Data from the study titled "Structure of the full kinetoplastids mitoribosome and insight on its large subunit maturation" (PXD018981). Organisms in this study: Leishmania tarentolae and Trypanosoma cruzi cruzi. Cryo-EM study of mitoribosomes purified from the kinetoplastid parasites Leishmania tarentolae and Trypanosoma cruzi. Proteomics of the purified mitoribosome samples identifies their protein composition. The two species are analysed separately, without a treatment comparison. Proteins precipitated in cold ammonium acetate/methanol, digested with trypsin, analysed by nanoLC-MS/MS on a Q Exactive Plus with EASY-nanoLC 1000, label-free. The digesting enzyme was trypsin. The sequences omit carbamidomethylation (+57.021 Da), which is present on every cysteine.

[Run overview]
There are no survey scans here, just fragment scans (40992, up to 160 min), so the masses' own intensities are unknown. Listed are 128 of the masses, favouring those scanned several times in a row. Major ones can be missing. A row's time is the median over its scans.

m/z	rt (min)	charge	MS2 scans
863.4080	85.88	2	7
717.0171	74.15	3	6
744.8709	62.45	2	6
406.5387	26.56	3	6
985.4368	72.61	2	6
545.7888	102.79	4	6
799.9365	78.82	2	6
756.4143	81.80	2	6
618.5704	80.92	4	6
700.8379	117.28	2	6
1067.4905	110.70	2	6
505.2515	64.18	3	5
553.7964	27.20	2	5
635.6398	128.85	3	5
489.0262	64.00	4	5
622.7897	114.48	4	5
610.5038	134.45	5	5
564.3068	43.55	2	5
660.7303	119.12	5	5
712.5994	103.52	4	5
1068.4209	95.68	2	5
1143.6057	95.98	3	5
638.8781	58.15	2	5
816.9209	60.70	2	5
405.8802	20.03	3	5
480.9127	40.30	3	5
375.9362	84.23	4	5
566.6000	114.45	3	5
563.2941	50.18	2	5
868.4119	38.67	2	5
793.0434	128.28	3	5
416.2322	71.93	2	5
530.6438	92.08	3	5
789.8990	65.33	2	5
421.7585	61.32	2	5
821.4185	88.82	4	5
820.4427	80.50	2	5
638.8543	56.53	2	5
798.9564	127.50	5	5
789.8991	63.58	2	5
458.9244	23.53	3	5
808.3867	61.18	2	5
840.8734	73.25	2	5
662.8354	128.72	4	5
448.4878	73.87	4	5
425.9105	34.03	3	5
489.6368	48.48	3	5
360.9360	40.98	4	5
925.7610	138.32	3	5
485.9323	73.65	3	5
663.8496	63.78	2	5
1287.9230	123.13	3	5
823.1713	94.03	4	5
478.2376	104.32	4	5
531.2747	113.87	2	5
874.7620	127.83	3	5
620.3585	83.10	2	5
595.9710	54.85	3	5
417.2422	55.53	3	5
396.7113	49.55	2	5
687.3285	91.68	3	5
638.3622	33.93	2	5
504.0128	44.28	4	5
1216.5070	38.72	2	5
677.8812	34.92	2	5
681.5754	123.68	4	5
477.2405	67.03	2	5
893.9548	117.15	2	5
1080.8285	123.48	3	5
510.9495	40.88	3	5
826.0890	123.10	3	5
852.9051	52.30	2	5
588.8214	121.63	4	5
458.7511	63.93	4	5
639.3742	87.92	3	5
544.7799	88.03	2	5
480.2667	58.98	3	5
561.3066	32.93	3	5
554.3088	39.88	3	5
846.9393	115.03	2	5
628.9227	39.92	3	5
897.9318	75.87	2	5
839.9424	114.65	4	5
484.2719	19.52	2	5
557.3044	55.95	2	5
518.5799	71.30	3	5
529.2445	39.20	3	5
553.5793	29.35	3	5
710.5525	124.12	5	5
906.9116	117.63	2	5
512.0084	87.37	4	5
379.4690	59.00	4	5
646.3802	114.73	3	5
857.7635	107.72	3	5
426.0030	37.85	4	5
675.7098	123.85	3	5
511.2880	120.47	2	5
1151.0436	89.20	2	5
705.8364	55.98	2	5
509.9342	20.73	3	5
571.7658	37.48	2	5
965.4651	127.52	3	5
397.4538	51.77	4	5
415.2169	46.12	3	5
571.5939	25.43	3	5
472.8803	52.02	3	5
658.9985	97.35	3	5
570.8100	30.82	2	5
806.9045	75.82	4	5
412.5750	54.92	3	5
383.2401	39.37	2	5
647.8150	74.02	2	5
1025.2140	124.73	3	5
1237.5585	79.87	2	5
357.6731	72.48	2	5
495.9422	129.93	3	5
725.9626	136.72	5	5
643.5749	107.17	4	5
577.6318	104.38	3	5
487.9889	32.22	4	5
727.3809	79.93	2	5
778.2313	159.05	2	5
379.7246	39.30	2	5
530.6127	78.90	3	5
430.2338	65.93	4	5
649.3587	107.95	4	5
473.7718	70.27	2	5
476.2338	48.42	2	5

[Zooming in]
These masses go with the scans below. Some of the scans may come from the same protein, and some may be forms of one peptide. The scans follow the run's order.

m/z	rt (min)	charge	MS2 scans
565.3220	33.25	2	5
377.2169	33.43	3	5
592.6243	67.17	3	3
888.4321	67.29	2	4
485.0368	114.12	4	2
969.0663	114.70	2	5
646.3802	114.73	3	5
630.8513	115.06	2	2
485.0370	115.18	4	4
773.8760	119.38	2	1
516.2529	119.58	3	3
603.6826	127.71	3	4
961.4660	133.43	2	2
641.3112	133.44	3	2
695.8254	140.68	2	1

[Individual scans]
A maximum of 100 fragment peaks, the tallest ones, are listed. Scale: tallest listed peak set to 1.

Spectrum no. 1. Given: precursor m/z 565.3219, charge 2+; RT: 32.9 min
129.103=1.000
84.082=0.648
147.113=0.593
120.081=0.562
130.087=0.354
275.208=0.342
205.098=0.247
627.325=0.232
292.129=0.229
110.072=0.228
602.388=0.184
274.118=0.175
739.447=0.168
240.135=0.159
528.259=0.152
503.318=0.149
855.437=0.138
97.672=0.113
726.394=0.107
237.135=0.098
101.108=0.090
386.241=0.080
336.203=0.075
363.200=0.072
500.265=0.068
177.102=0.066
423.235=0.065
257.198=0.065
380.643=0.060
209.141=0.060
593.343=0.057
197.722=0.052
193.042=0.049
Best match: FGSVHVVEKK - 0.99
Matched peaks:
| m/z | ion |
|---|---|
| 84.082 | imm K-NH3 |
| 101.108 | imm K |
| 110.072 | imm H |
| 120.081 | imm F |
| 129.103 | y(1)-H2O |
| 130.087 | y(1)-NH3 |
| 147.113 | y(1) |
| 177.102 | a(2) |
| 205.098 | b(2) |
| 209.141 | VH-CO internal |
| 237.135 | VH internal |
| 257.198 | y(2)-H2O |
| 274.118 | b(3)-H2O |
| 275.208 | y(2) |
| 292.129 | b(3) |
| 336.203 | VHV internal |
| 386.241 | y(3)-H2O |
| 423.235 | SVHV internal |
| 500.265 | a(5) |
| 503.318 | y(4) |
| 528.259 | b(5) |
| 602.388 | y(5) |
| 627.325 | b(6) |
| 726.394 | b(7) |
| 739.447 | y(6) |
| 855.437 | b(8) |

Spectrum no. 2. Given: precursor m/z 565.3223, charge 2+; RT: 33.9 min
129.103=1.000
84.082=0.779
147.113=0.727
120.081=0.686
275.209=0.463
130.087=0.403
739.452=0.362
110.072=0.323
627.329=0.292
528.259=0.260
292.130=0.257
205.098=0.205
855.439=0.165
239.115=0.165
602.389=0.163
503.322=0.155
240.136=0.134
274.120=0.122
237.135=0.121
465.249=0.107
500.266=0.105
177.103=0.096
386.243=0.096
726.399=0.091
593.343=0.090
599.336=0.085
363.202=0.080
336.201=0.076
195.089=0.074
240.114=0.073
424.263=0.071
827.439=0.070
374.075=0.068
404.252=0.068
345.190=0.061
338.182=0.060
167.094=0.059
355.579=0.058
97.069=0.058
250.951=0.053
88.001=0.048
The same precursor as scan 1. Shared peaks include that scan's b(6), b(7), b(8), y(1), y(2), y(4), y(5) and y(6).
Best match: FGSVHVVEKK - 0.99
Matched peaks:
| m/z | ion |
|---|---|
| 84.082 | imm K-NH3 |
| 110.072 | imm H |
| 120.081 | imm F |
| 129.103 | y(1)-H2O |
| 130.087 | y(1)-NH3 |
| 147.113 | y(1) |
| 177.103 | a(2) |
| 205.098 | b(2) |
| 237.135 | VH internal |
| 274.120 | b(3)-H2O |
| 275.209 | y(2) |
| 292.130 | b(3) |
| 386.243 | y(3)-H2O |
| 404.252 | y(3) |
| 465.249 | HVVE internal |
| 500.266 | a(5) |
| 503.322 | y(4) |
| 528.259 | b(5) |
| 599.336 | a(6) |
| 602.389 | y(5) |
| 627.329 | b(6) |
| 726.399 | b(7) |
| 739.452 | y(6) |
| 827.439 | a(8) |
| 855.439 | b(8) |

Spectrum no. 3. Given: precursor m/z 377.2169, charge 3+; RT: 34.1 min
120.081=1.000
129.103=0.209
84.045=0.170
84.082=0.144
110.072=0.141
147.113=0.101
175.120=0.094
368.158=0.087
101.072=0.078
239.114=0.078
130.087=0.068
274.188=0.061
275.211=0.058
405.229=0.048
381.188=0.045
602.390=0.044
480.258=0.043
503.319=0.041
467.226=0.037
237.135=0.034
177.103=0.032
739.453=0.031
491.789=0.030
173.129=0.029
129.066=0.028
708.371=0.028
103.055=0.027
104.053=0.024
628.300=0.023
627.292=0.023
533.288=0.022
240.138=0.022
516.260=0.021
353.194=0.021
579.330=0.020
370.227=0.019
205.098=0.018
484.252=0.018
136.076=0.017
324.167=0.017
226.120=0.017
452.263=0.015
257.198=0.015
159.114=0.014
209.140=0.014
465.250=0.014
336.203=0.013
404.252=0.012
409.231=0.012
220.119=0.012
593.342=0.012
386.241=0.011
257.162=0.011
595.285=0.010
Same neutral mass as scan 1, at another charge. Shared peaks include scan 1's b(2), y(1), y(2), y(4), y(5) and y(6).
Best match: FGSVHVVEKK - 0.99
Matched peaks:
| m/z | ion |
|---|---|
| 84.045 | imm E-H2O |
| 84.082 | imm K-NH3 |
| 110.072 | imm H |
| 120.081 | imm F |
| 129.103 | y(1)-H2O |
| 130.087 | y(1)-NH3 |
| 147.113 | y(1) |
| 177.103 | a(2) |
| 205.098 | b(2) |
| 209.140 | VH-CO internal |
| 237.135 | VH internal |
| 257.198 | y(2)-H2O |
| 275.211 | y(2) |
| 324.167 | SVH internal |
| 336.203 | VHV internal |
| 370.227 | y(6)²⁺ |
| 381.188 | GSVH internal |
| 386.241 | y(3)-H2O |
| 404.252 | y(3) |
| 465.250 | HVVE internal |
| 491.789 | y(9)²⁺ |
| 503.319 | y(4) |
| 602.390 | y(5) |
| 739.453 | y(6) |
Probable co-eluting peptide: THEVQQMVR (3+, m/z 376.53): y(1) 175.120, b(2) 239.114, y(2) 274.188, b(3) 368.158, y(3) 405.229, b(4) 467.226, y(4) 533.288, b(5) 595.285

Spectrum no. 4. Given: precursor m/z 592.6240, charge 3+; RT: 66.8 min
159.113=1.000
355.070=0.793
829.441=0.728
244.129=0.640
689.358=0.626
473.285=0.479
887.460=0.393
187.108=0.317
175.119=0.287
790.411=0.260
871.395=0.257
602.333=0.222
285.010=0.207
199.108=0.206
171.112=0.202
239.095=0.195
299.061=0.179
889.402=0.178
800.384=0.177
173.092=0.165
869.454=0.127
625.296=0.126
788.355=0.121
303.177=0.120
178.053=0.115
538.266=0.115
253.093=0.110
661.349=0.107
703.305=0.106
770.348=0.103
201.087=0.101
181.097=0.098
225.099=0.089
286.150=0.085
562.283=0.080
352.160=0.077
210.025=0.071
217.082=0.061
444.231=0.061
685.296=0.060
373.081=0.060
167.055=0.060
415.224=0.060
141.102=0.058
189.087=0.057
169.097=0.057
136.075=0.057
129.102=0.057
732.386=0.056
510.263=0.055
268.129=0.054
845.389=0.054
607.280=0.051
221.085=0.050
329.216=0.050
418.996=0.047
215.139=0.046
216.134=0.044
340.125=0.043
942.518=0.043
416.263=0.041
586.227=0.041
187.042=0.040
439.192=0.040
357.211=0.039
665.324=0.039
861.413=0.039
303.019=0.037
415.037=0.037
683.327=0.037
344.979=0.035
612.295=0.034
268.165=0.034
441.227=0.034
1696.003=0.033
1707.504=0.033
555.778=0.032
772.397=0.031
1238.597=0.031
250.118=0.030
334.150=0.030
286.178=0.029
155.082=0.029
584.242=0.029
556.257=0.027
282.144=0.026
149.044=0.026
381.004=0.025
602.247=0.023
Best match: SVVDHSYTPTSEGLQR - 0.99
Matched peaks:
| m/z | ion |
|---|---|
| 136.075 | imm Y |
| 159.113 | a(2) |
| 169.097 | b(2)-H2O |
| 171.112 | GL internal |
| 175.119 | y(1) |
| 181.097 | TP-H2O internal |
| 187.108 | b(2) |
| 189.087 | TS internal |
| 199.108 | TP internal |
| 217.082 | SE internal |
| 225.099 | HS internal |
| 253.093 | DH internal |
| 268.165 | b(3)-H2O |
| 286.150 | y(2)-NH3 |
| 286.178 | b(3) |
| 303.177 | y(2) |
| 340.125 | DHS internal |
| 352.160 | VDH internal |
| 416.263 | y(3) |
| 439.192 | VDHS internal |
| 444.231 | y(8)²⁺ |
| 473.285 | y(4) |
| 538.266 | b(5) |
| 602.333 | y(5) |
| 607.280 | b(6)-H2O |
| 625.296 | b(6) |
| 689.358 | y(6) |
| 770.348 | b(7)-H2O |
| 772.397 | y(7)-H2O |
| 788.355 | b(7) |
| 790.411 | y(7) |
| 861.413 | a(8) |
| 869.454 | y(8)-H2O |
| 871.395 | b(8)-H2O |
| 887.460 | y(8) |
| 889.402 | b(8) |
| 1238.597 | y(11) |

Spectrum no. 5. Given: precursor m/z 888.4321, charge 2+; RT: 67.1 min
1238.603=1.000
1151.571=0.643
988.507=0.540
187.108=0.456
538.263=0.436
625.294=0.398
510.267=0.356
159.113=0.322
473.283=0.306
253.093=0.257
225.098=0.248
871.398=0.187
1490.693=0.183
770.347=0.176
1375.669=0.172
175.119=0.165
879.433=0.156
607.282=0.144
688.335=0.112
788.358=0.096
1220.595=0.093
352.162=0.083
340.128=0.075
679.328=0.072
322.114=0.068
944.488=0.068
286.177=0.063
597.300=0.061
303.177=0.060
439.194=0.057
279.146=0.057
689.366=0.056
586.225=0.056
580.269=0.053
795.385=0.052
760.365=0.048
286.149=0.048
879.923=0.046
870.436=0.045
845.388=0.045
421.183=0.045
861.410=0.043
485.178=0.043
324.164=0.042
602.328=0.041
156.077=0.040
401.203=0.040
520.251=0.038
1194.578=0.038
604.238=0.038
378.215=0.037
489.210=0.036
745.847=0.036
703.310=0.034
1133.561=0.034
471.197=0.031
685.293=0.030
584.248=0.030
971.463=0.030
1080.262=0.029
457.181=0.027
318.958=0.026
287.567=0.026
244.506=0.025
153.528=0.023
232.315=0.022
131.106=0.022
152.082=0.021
The same neutral mass as scan 4, at another charge and at about the same time. Recurring here: that scan's b(6), b(7), y(1), y(2), y(4), y(5), y(6) and y(11).
Best match: SVVDHSYTPTSEGLQR - 0.99
Matched peaks:
| m/z | ion |
|---|---|
| 159.113 | a(2) |
| 175.119 | y(1) |
| 187.108 | b(2) |
| 225.098 | HS internal |
| 253.093 | DH internal |
| 286.149 | y(2)-NH3 |
| 286.177 | b(3) |
| 303.177 | y(2) |
| 322.114 | DHS-H2O internal |
| 340.128 | DHS internal |
| 352.162 | VDH internal |
| 401.203 | b(4) |
| 439.194 | VDHS internal |
| 473.283 | y(4) |
| 489.210 | HSYT internal |
| 510.267 | a(5) |
| 520.251 | b(5)-H2O |
| 538.263 | b(5) |
| 597.300 | a(6) |
| 602.328 | y(5) |
| 607.282 | b(6)-H2O |
| 625.294 | b(6) |
| 679.328 | y(12)-H2O²⁺ |
| 688.335 | y(12)²⁺ |
| 689.366 | y(6) |
| 745.847 | y(13)²⁺ |
| 760.365 | a(7) |
| 770.347 | b(7)-H2O |
| 788.358 | b(7) |
| 795.385 | y(14)²⁺ |
| 870.436 | y(8)-NH3 |
| 871.398 | b(8)-H2O |
| 879.433 | parent-H2O²⁺ |
| 879.923 | parent-NH3²⁺ |
| 988.507 | y(9) |
| 1133.561 | y(10)-H2O |
| 1151.571 | y(10) |
| 1220.595 | y(11)-H2O |
| 1238.603 | y(11) |
| 1375.669 | y(12) |
| 1490.693 | y(13) |

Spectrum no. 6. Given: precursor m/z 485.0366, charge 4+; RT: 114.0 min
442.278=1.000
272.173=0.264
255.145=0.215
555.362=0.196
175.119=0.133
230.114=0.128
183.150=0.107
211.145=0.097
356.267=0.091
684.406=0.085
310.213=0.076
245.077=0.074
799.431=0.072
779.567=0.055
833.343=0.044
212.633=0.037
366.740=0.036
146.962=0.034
Best match: KKVPIVLTQMDELGIPR - 0.90
Matched peaks:
| m/z | ion |
|---|---|
| 175.119 | y(1) |
| 183.150 | PI-CO internal |
| 211.145 | PI internal |
| 230.114 | TQ internal |
| 245.077 | DE internal |
| 255.145 | y(2)-NH3 |
| 272.173 | y(2) |
| 310.213 | VPI internal |
| 356.267 | b(3) |
| 442.278 | y(4) |
| 555.362 | y(5) |
| 684.406 | y(6) |
| 799.431 | y(7) |

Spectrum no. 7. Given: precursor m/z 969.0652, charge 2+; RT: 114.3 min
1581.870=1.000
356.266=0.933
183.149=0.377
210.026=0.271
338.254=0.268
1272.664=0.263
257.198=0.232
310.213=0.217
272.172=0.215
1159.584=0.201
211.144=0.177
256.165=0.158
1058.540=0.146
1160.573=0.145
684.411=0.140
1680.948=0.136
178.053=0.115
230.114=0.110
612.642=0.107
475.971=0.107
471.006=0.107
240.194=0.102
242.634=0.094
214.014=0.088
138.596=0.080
The same neutral mass as scan 6, in a different charge state and at about the same time. Shared peaks include scan 6's b(3), y(2) and y(6).
Best match: KKVPIVLTQMDELGIPR - 0.90
Matched peaks:
| m/z | ion |
|---|---|
| 183.149 | PI-CO internal |
| 211.144 | PI internal |
| 230.114 | TQ internal |
| 257.198 | b(2) |
| 272.172 | y(2) |
| 310.213 | VPI internal |
| 338.254 | b(3)-H2O |
| 356.266 | b(3) |
| 684.411 | y(6) |
| 1058.540 | y(9) |
| 1159.584 | y(10) |
| 1272.664 | y(11) |
| 1581.870 | y(14) |
| 1680.948 | y(15) |

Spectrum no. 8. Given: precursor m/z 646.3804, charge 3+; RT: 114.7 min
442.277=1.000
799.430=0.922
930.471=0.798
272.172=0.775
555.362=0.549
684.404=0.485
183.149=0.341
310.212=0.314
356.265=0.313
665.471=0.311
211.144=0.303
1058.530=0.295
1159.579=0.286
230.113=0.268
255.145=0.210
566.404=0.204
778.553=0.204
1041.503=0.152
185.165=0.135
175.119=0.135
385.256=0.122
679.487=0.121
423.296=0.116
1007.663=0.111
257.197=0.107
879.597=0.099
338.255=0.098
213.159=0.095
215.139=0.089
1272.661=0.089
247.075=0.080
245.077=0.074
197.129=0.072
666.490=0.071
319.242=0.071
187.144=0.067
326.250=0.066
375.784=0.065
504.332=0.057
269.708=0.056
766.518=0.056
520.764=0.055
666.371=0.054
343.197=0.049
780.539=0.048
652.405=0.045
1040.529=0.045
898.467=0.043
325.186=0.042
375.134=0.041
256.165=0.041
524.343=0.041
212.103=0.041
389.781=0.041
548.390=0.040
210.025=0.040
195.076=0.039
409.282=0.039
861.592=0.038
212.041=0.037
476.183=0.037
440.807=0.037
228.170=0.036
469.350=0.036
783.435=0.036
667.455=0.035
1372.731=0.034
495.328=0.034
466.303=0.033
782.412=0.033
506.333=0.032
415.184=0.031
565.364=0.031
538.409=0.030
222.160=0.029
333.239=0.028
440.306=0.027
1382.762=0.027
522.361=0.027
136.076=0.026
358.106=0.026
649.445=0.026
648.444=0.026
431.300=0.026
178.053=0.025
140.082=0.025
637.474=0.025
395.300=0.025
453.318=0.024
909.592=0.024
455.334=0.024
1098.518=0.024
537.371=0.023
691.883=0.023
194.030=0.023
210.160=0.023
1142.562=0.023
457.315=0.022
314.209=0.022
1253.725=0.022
The same neutral mass as scan 6, at another charge. Recurring here: that scan's b(3), y(1), y(2), y(4), y(5), y(6) and y(7).
Best match: KKVPIVLTQMDELGIPR - 0.99
Matched peaks:
| m/z | ion |
|---|---|
| 175.119 | y(1) |
| 183.149 | PI-CO internal |
| 185.165 | IV-CO internal |
| 187.144 | LT-CO internal |
| 197.129 | VP internal |
| 211.144 | PI internal |
| 212.103 | TQ-H2O internal |
| 213.159 | IV internal |
| 215.139 | LT internal |
| 228.170 | KV internal |
| 230.113 | TQ internal |
| 245.077 | DE internal |
| 247.075 | MD internal |
| 255.145 | y(2)-NH3 |
| 257.197 | b(2) |
| 272.172 | y(2) |
| 310.212 | VPI internal |
| 314.209 | VLT internal |
| 325.186 | LTQ-H2O internal |
| 333.239 | b(6)²⁺ |
| 338.255 | b(3)-H2O |
| 343.197 | LTQ internal |
| 356.265 | b(3) |
| 375.134 | QMD internal |
| 385.256 | y(3) |
| 389.781 | b(7)²⁺ |
| 409.282 | VPIV internal |
| 415.184 | DELG internal |
| 423.296 | PIVL internal |
| 431.300 | b(8)-H2O²⁺ |
| 440.306 | b(8)²⁺ |
| 442.277 | y(4) |
| 453.318 | b(4) |
| 476.183 | TQMD internal |
| 495.328 | b(9)-H2O²⁺ |
| 504.332 | b(9)²⁺ |
| 520.764 | y(9)-H2O²⁺ |
| 524.343 | PIVLT internal |
| 538.409 | a(5) |
| 548.390 | b(5)-H2O |
| 555.362 | y(5) |
| 566.404 | b(5) |
| 637.474 | a(6) |
| 648.444 | b(6)-NH3 |
| 652.405 | PIVLTQ internal |
| 665.471 | b(6) |
| 684.404 | y(6) |
| 691.883 | b(12)²⁺ |
| 778.553 | b(7) |
| 799.430 | y(7) |
| 861.592 | b(8)-H2O |
| 879.597 | b(8) |
| 930.471 | y(8) |
| 1007.663 | b(9) |
| 1041.503 | y(9)-NH3 |
| 1058.530 | y(9) |
| 1159.579 | y(10) |
| 1253.725 | b(11) |
| 1272.661 | y(11) |
| 1382.762 | b(12) |

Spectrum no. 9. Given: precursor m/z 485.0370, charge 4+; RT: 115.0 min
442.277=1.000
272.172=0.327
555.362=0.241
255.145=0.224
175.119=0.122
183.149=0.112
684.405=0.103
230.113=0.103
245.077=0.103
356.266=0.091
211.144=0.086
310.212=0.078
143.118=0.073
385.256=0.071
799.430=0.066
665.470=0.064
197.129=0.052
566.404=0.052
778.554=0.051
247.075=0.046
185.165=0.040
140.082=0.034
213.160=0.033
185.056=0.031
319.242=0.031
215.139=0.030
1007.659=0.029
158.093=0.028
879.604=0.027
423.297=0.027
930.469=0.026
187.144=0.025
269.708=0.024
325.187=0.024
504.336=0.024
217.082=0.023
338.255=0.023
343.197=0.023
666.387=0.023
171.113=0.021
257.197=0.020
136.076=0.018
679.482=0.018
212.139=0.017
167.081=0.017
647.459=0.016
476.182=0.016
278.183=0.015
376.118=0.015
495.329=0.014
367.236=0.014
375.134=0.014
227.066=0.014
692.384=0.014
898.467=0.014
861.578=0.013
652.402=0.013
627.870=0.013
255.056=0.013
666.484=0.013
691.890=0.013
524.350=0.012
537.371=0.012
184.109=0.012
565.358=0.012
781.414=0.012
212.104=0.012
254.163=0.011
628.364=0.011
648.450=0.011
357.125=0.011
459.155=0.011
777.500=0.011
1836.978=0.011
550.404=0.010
The same neutral mass as scan 8, in a different charge state and at about the same time. The peaks in common include that scan's y(1), y(2), y(3), y(4), y(5), y(6), y(7) and y(8).
Best match: KKVPIVLTQMDELGIPR - 0.99
Matched peaks:
| m/z | ion |
|---|---|
| 143.118 | LG-CO internal |
| 158.093 | y(1)-NH3 |
| 171.113 | LG internal |
| 175.119 | y(1) |
| 183.149 | PI-CO internal |
| 185.165 | IV-CO internal |
| 187.144 | LT-CO internal |
| 197.129 | VP internal |
| 211.144 | PI internal |
| 212.104 | TQ-H2O internal |
| 213.160 | IV internal |
| 215.139 | LT internal |
| 217.082 | DE-CO internal |
| 227.066 | DE-H2O internal |
| 230.113 | TQ internal |
| 245.077 | DE internal |
| 247.075 | MD internal |
| 254.163 | y(2)-H2O |
| 255.145 | y(2)-NH3 |
| 257.197 | b(2) |
| 272.172 | y(2) |
| 278.183 | y(5)²⁺ |
| 310.212 | VPI internal |
| 325.187 | LTQ-H2O internal |
| 338.255 | b(3)-H2O |
| 343.197 | LTQ internal |
| 356.266 | b(3) |
| 375.134 | QMD internal |
| 376.118 | MDE internal |
| 385.256 | y(3) |
| 423.297 | PIVL internal |
| 442.277 | y(4) |
| 476.182 | TQMD internal |
| 495.329 | b(9)-H2O²⁺ |
| 504.336 | b(9)²⁺ |
| 555.362 | y(5) |
| 566.404 | b(5) |
| 647.459 | b(6)-H2O |
| 648.450 | b(6)-NH3 |
| 652.402 | PIVLTQ internal |
| 665.470 | b(6) |
| 666.387 | y(6)-H2O |
| 684.405 | y(6) |
| 691.890 | b(12)²⁺ |
| 778.554 | b(7) |
| 781.414 | y(7)-H2O |
| 799.430 | y(7) |
| 879.604 | b(8) |
| 930.469 | y(8) |
| 1007.659 | b(9) |

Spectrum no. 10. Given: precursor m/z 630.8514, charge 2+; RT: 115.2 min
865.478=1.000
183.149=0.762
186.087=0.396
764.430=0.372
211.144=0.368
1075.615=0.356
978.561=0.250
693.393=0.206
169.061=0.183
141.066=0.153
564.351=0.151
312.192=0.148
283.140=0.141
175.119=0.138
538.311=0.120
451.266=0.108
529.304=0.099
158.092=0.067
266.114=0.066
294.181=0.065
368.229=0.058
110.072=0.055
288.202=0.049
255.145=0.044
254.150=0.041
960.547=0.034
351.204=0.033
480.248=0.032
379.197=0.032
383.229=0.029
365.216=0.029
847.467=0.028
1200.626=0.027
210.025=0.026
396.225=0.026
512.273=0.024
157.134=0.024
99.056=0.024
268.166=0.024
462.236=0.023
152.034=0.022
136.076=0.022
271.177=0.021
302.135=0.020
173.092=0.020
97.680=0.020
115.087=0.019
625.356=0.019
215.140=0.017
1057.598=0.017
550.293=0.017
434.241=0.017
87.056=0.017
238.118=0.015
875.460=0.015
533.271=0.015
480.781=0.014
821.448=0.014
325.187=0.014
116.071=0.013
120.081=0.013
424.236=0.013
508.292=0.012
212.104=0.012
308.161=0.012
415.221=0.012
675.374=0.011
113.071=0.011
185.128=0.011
Best match: ANPLTAELYLR - 0.99
Matched peaks:
| m/z | ion |
|---|---|
| 87.056 | imm N |
| 136.076 | imm Y |
| 158.092 | a(2) |
| 169.061 | b(2)-NH3 |
| 173.092 | TA internal |
| 175.119 | y(1) |
| 183.149 | PL-CO internal |
| 186.087 | b(2) |
| 211.144 | PL internal |
| 212.104 | NP internal |
| 215.140 | LT internal |
| 255.145 | a(3) |
| 266.114 | b(3)-NH3 |
| 271.177 | y(2)-NH3 |
| 283.140 | b(3) |
| 288.202 | y(2) |
| 294.181 | PLT-H2O internal |
| 302.135 | TAE internal |
| 312.192 | PLT internal |
| 325.187 | NPL internal |
| 368.229 | a(4) |
| 379.197 | b(4)-NH3 |
| 383.229 | PLTA internal |
| 396.225 | b(4) |
| 415.221 | LTAE internal |
| 424.236 | y(7)-H2O²⁺ |
| 434.241 | y(3)-NH3 |
| 451.266 | y(3) |
| 480.248 | b(5)-NH3 |
| 480.781 | y(8)-H2O²⁺ |
| 512.273 | PLTAE internal |
| 529.304 | y(9)-H2O²⁺ |
| 538.311 | y(9)²⁺ |
| 550.293 | b(6)-H2O |
| 564.351 | y(4) |
| 625.356 | PLTAEL internal |
| 693.393 | y(5) |
| 764.430 | y(6) |
| 847.467 | y(7)-H2O |
| 865.478 | y(7) |
| 960.547 | y(8)-H2O |
| 978.561 | y(8) |
| 1057.598 | y(9)-H2O |
| 1075.615 | y(9) |

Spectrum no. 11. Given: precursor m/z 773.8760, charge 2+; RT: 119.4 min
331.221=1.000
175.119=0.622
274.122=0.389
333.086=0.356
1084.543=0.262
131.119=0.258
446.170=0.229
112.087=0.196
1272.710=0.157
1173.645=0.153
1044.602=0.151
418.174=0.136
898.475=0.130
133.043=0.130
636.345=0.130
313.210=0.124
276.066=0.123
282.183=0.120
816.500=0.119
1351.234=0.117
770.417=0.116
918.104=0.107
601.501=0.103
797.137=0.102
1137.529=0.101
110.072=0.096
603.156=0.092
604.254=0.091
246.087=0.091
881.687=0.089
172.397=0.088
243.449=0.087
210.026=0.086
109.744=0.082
Best match: CDGLWQELVDRR - 0.90
Matched peaks:
| m/z | ion |
|---|---|
| 112.087 | imm R-NH3 |
| 133.043 | a(1) |
| 175.119 | y(1) |
| 276.066 | b(2) |
| 313.210 | y(2)-H2O |
| 331.221 | y(2) |
| 333.086 | b(3) |
| 418.174 | a(4) |
| 446.170 | b(4) |
| 636.345 | y(10)²⁺ |
| 770.417 | y(6)-NH3 |
| 898.475 | y(7)-NH3 |

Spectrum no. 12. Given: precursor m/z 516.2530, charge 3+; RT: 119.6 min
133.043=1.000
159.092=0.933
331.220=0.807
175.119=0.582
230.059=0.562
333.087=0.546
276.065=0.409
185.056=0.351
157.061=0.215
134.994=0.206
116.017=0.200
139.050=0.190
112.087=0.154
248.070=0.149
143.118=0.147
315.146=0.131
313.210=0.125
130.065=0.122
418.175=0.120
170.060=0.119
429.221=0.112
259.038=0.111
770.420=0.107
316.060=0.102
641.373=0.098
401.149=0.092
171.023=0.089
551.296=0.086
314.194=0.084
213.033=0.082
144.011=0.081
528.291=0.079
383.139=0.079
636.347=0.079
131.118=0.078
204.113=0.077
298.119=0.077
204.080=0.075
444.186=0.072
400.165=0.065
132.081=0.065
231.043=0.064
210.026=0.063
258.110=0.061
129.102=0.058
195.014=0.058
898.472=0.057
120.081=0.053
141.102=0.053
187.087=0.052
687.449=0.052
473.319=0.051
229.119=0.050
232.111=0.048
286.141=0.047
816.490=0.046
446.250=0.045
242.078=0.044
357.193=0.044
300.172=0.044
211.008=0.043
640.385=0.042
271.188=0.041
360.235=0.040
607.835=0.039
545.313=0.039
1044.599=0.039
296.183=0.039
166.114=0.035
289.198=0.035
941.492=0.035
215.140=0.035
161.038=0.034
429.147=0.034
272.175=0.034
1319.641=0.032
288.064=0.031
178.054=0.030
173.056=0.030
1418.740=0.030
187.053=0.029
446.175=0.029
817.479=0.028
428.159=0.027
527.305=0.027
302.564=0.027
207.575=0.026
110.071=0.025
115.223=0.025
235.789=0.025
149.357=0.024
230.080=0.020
The same neutral mass as scan 11, in a different charge state and at about the same time. The peaks in common include that scan's b(2), b(3), b(4), y(1), y(2) and y(10)²⁺.
Best match: CDGLWQELVDRR - 0.99
Matched peaks:
| m/z | ion |
|---|---|
| 112.087 | imm R-NH3 |
| 133.043 | a(1) |
| 159.092 | imm W |
| 166.114 | y(2)²⁺ |
| 173.056 | DG internal |
| 175.119 | y(1) |
| 248.070 | a(2) |
| 258.110 | QE internal |
| 272.175 | LW-CO internal |
| 276.065 | b(2) |
| 286.141 | DGL internal |
| 300.172 | LW internal |
| 313.210 | y(2)-H2O |
| 314.194 | y(2)-NH3 |
| 315.146 | WQ internal |
| 331.220 | y(2) |
| 333.087 | b(3) |
| 357.193 | GLW internal |
| 418.175 | a(4) |
| 428.159 | b(4)-H2O |
| 429.221 | y(3)-NH3 |
| 444.186 | WQE internal |
| 446.175 | b(4) |
| 446.250 | y(3) |
| 527.305 | y(4)-H2O |
| 528.291 | y(4)-NH3 |
| 545.313 | y(4) |
| 551.296 | y(8)²⁺ |
| 607.835 | y(9)²⁺ |
| 636.347 | y(10)²⁺ |
| 640.385 | y(5)-H2O |
| 641.373 | y(5)-NH3 |
| 770.420 | y(6)-NH3 |
| 898.472 | y(7)-NH3 |
Probable co-eluting peptide: LCVEEVETILGRK (3+, m/z 515.95): y(3) 360.235, y(4) 473.319, y(6) 687.449, y(7) 816.490, y(9) 1044.599

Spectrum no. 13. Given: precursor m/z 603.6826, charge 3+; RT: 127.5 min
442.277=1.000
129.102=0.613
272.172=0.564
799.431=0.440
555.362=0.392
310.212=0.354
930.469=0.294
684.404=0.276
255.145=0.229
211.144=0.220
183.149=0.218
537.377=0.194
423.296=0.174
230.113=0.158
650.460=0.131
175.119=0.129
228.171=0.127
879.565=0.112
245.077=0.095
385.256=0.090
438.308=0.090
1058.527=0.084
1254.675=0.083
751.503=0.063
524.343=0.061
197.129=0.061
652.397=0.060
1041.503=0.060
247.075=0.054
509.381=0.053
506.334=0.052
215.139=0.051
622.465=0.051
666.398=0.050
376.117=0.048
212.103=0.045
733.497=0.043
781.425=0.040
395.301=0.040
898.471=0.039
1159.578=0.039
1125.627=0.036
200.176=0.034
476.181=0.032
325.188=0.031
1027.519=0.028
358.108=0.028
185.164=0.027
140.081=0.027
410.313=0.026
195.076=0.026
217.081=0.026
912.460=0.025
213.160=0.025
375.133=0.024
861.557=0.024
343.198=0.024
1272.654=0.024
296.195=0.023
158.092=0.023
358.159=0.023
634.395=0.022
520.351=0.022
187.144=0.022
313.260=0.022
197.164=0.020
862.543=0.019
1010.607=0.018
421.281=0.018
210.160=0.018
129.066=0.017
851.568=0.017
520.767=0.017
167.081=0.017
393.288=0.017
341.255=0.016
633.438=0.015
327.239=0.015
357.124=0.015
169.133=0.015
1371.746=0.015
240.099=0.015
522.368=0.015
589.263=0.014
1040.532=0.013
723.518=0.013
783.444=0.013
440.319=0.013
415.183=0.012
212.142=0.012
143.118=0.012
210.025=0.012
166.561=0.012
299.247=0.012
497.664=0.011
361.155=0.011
Compared with scan 7, this peptide measures about 128.09 Da lighter. Shared peaks include that scan's y(2), y(6), y(9), y(10) and y(11). Shifted by that mass: that scan's b(3) to 228.171 (b(2) here).
Best match: KVPIVLTQMDELGIPR - 0.99
Matched peaks:
| m/z | ion |
|---|---|
| 158.092 | y(1)-NH3 |
| 169.133 | VP-CO internal |
| 175.119 | y(1) |
| 185.164 | IV-CO internal |
| 187.144 | LT-CO internal |
| 197.129 | VP internal |
| 200.176 | a(2) |
| 210.160 | b(2)-H2O |
| 211.144 | b(2)-NH3 |
| 212.103 | TQ-H2O internal |
| 213.160 | IV internal |
| 215.139 | LT internal |
| 217.081 | DE-CO internal |
| 228.171 | b(2) |
| 230.113 | TQ internal |
| 245.077 | DE internal |
| 247.075 | MD internal |
| 255.145 | y(2)-NH3 |
| 272.172 | y(2) |
| 310.212 | VPI internal |
| 325.188 | LTQ-H2O internal |
| 343.198 | LTQ internal |
| 358.108 | MDE-H2O internal |
| 358.159 | DEL internal |
| 361.155 | TQM internal |
| 375.133 | QMD internal |
| 376.117 | MDE internal |
| 385.256 | y(3) |
| 410.313 | a(4) |
| 415.183 | DELG internal |
| 421.281 | b(4)-NH3 |
| 423.296 | PIVL internal |
| 438.308 | b(4) |
| 442.277 | y(4) |
| 476.181 | TQMD internal |
| 509.381 | a(5) |
| 520.351 | b(5)-NH3 |
| 520.767 | y(9)-H2O²⁺ |
| 524.343 | PIVLT internal |
| 537.377 | b(5) |
| 555.362 | y(5) |
| 622.465 | a(6) |
| 633.438 | b(6)-NH3 |
| 650.460 | b(6) |
| 666.398 | y(6)-H2O |
| 684.404 | y(6) |
| 723.518 | a(7) |
| 733.497 | b(7)-H2O |
| 751.503 | b(7) |
| 781.425 | y(7)-H2O |
| 799.431 | y(7) |
| 851.568 | a(8) |
| 861.557 | b(8)-H2O |
| 862.543 | b(8)-NH3 |
| 879.565 | b(8) |
| 912.460 | y(8)-H2O |
| 930.469 | y(8) |
| 1010.607 | b(9) |
| 1041.503 | y(9)-NH3 |
| 1058.527 | y(9) |
| 1125.627 | b(10) |
| 1159.578 | y(10) |
| 1254.675 | b(11) |
| 1272.654 | y(11) |

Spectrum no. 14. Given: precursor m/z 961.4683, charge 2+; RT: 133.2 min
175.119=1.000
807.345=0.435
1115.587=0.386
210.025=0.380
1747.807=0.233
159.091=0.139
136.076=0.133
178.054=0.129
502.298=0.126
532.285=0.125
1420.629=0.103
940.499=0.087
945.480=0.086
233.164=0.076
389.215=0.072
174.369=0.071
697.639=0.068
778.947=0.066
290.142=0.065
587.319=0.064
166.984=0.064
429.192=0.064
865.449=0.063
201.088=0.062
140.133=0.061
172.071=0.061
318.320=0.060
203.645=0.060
Best match: LFDRCDGLWQELVDR - 0.99
Matched peaks:
| m/z | ion |
|---|---|
| 159.091 | imm W |
| 175.119 | y(1) |
| 233.164 | a(2) |
| 290.142 | y(2) |
| 389.215 | y(3) |
| 502.298 | y(4) |
| 532.285 | b(4) |
| 807.345 | b(6) |
| 945.480 | y(7) |
| 1115.587 | y(9) |
| 1420.629 | b(11) |
| 1747.807 | b(14) |

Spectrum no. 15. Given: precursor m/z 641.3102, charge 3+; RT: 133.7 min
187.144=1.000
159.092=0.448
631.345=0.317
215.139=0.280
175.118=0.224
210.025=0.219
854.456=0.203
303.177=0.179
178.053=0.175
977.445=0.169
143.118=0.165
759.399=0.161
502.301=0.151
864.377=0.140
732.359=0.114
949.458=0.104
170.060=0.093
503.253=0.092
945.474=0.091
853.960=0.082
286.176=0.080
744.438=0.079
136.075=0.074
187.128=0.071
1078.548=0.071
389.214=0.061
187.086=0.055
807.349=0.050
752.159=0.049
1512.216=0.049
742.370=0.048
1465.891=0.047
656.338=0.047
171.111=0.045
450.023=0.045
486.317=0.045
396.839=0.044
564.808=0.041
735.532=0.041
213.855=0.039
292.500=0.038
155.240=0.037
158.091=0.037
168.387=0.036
Same neutral mass as scan 14, at another charge. Shared peaks include that scan's b(6), y(1), y(3), y(4) and y(7).
Best match: LFDRCDGLWQELVDR - 0.99
Matched peaks:
| m/z | ion |
|---|---|
| 158.091 | y(1)-NH3 |
| 159.092 | imm W |
| 175.118 | y(1) |
| 389.214 | y(3) |
| 502.301 | y(4) |
| 631.345 | y(5) |
| 742.370 | y(6)-NH3 |
| 759.399 | y(6) |
| 807.349 | b(6) |
| 864.377 | b(7) |
| 945.474 | y(7) |
| 949.458 | a(8) |
| 977.445 | b(8) |

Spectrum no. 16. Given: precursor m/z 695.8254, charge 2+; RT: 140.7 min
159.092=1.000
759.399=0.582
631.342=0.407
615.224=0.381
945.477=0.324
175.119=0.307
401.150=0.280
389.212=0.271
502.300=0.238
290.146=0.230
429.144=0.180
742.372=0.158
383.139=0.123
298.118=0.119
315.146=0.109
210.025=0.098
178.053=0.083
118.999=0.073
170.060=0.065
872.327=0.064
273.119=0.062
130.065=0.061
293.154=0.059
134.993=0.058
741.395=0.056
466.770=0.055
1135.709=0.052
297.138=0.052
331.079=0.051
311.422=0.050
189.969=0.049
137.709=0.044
Relative to scan 12, the neutral mass is about 156.10 Da lighter. Recurring here: that scan's y(1). Moved by the same mass: scan 12's y(3) to 290.146 (y(2) here), y(4) to 389.212 (y(3) here).
Best match: CDGLWQELVDR - 0.99
Matched peaks:
| m/z | ion |
|---|---|
| 159.092 | imm W |
| 175.119 | y(1) |
| 273.119 | y(2)-NH3 |
| 290.146 | y(2) |
| 315.146 | WQ internal |
| 389.212 | y(3) |
| 502.300 | y(4) |
| 631.342 | y(5) |
| 741.395 | y(6)-H2O |
| 742.372 | y(6)-NH3 |
| 759.399 | y(6) |
| 872.327 | b(7)-NH3 |
| 945.477 | y(7) |

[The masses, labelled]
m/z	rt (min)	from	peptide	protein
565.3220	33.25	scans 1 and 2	FGSVHVVEKK	Pentacotripeptide-repeat region of PRORP domain-containing protein (A0A640KL19)
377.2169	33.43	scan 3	FGSVHVVEKK	Pentacotripeptide-repeat region of PRORP domain-containing protein (A0A640KL19)
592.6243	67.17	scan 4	SVVDHSYTPTSEGLQR	Pentacotripeptide-repeat region of PRORP domain-containing protein (A0A640KL19)
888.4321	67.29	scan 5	SVVDHSYTPTSEGLQR	Pentacotripeptide-repeat region of PRORP domain-containing protein (A0A640KL19)
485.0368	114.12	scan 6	KKVPIVLTQMDELGIPR	Pentacotripeptide-repeat region of PRORP domain-containing protein (A0A640KL19)
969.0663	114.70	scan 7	KKVPIVLTQMDELGIPR	Pentacotripeptide-repeat region of PRORP domain-containing protein (A0A640KL19)
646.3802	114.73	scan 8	KKVPIVLTQMDELGIPR	Pentacotripeptide-repeat region of PRORP domain-containing protein (A0A640KL19)
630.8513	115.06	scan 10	ANPLTAELYLR	Pentacotripeptide-repeat region of PRORP domain-containing protein (A0A640KL19)
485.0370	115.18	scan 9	KKVPIVLTQMDELGIPR	Pentacotripeptide-repeat region of PRORP domain-containing protein (A0A640KL19)
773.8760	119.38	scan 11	CDGLWQELVDRR	Pentacotripeptide-repeat region of PRORP domain-containing protein (A0A640KL19)
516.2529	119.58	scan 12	CDGLWQELVDRR	Pentacotripeptide-repeat region of PRORP domain-containing protein (A0A640KL19)
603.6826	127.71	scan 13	KVPIVLTQMDELGIPR	Pentacotripeptide-repeat region of PRORP domain-containing protein (A0A640KL19)
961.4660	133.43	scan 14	LFDRCDGLWQELVDR	Pentacotripeptide-repeat region of PRORP domain-containing protein (A0A640KL19)
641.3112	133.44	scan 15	LFDRCDGLWQELVDR	Pentacotripeptide-repeat region of PRORP domain-containing protein (A0A640KL19)
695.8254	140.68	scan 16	CDGLWQELVDR	Pentacotripeptide-repeat region of PRORP domain-containing protein (A0A640KL19)

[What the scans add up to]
- Scans 1, 2, 3, 4, 5, 6, 7, 8, 9, 10, 11, 12, 13, 14, 15 and 16: 8 peptides of Pentacotripeptide-repeat region of PRORP domain-containing protein (LtaPh_2904451, A0A640KL19). These scans cover residues 282-297 and 301-353 of its 564 residues.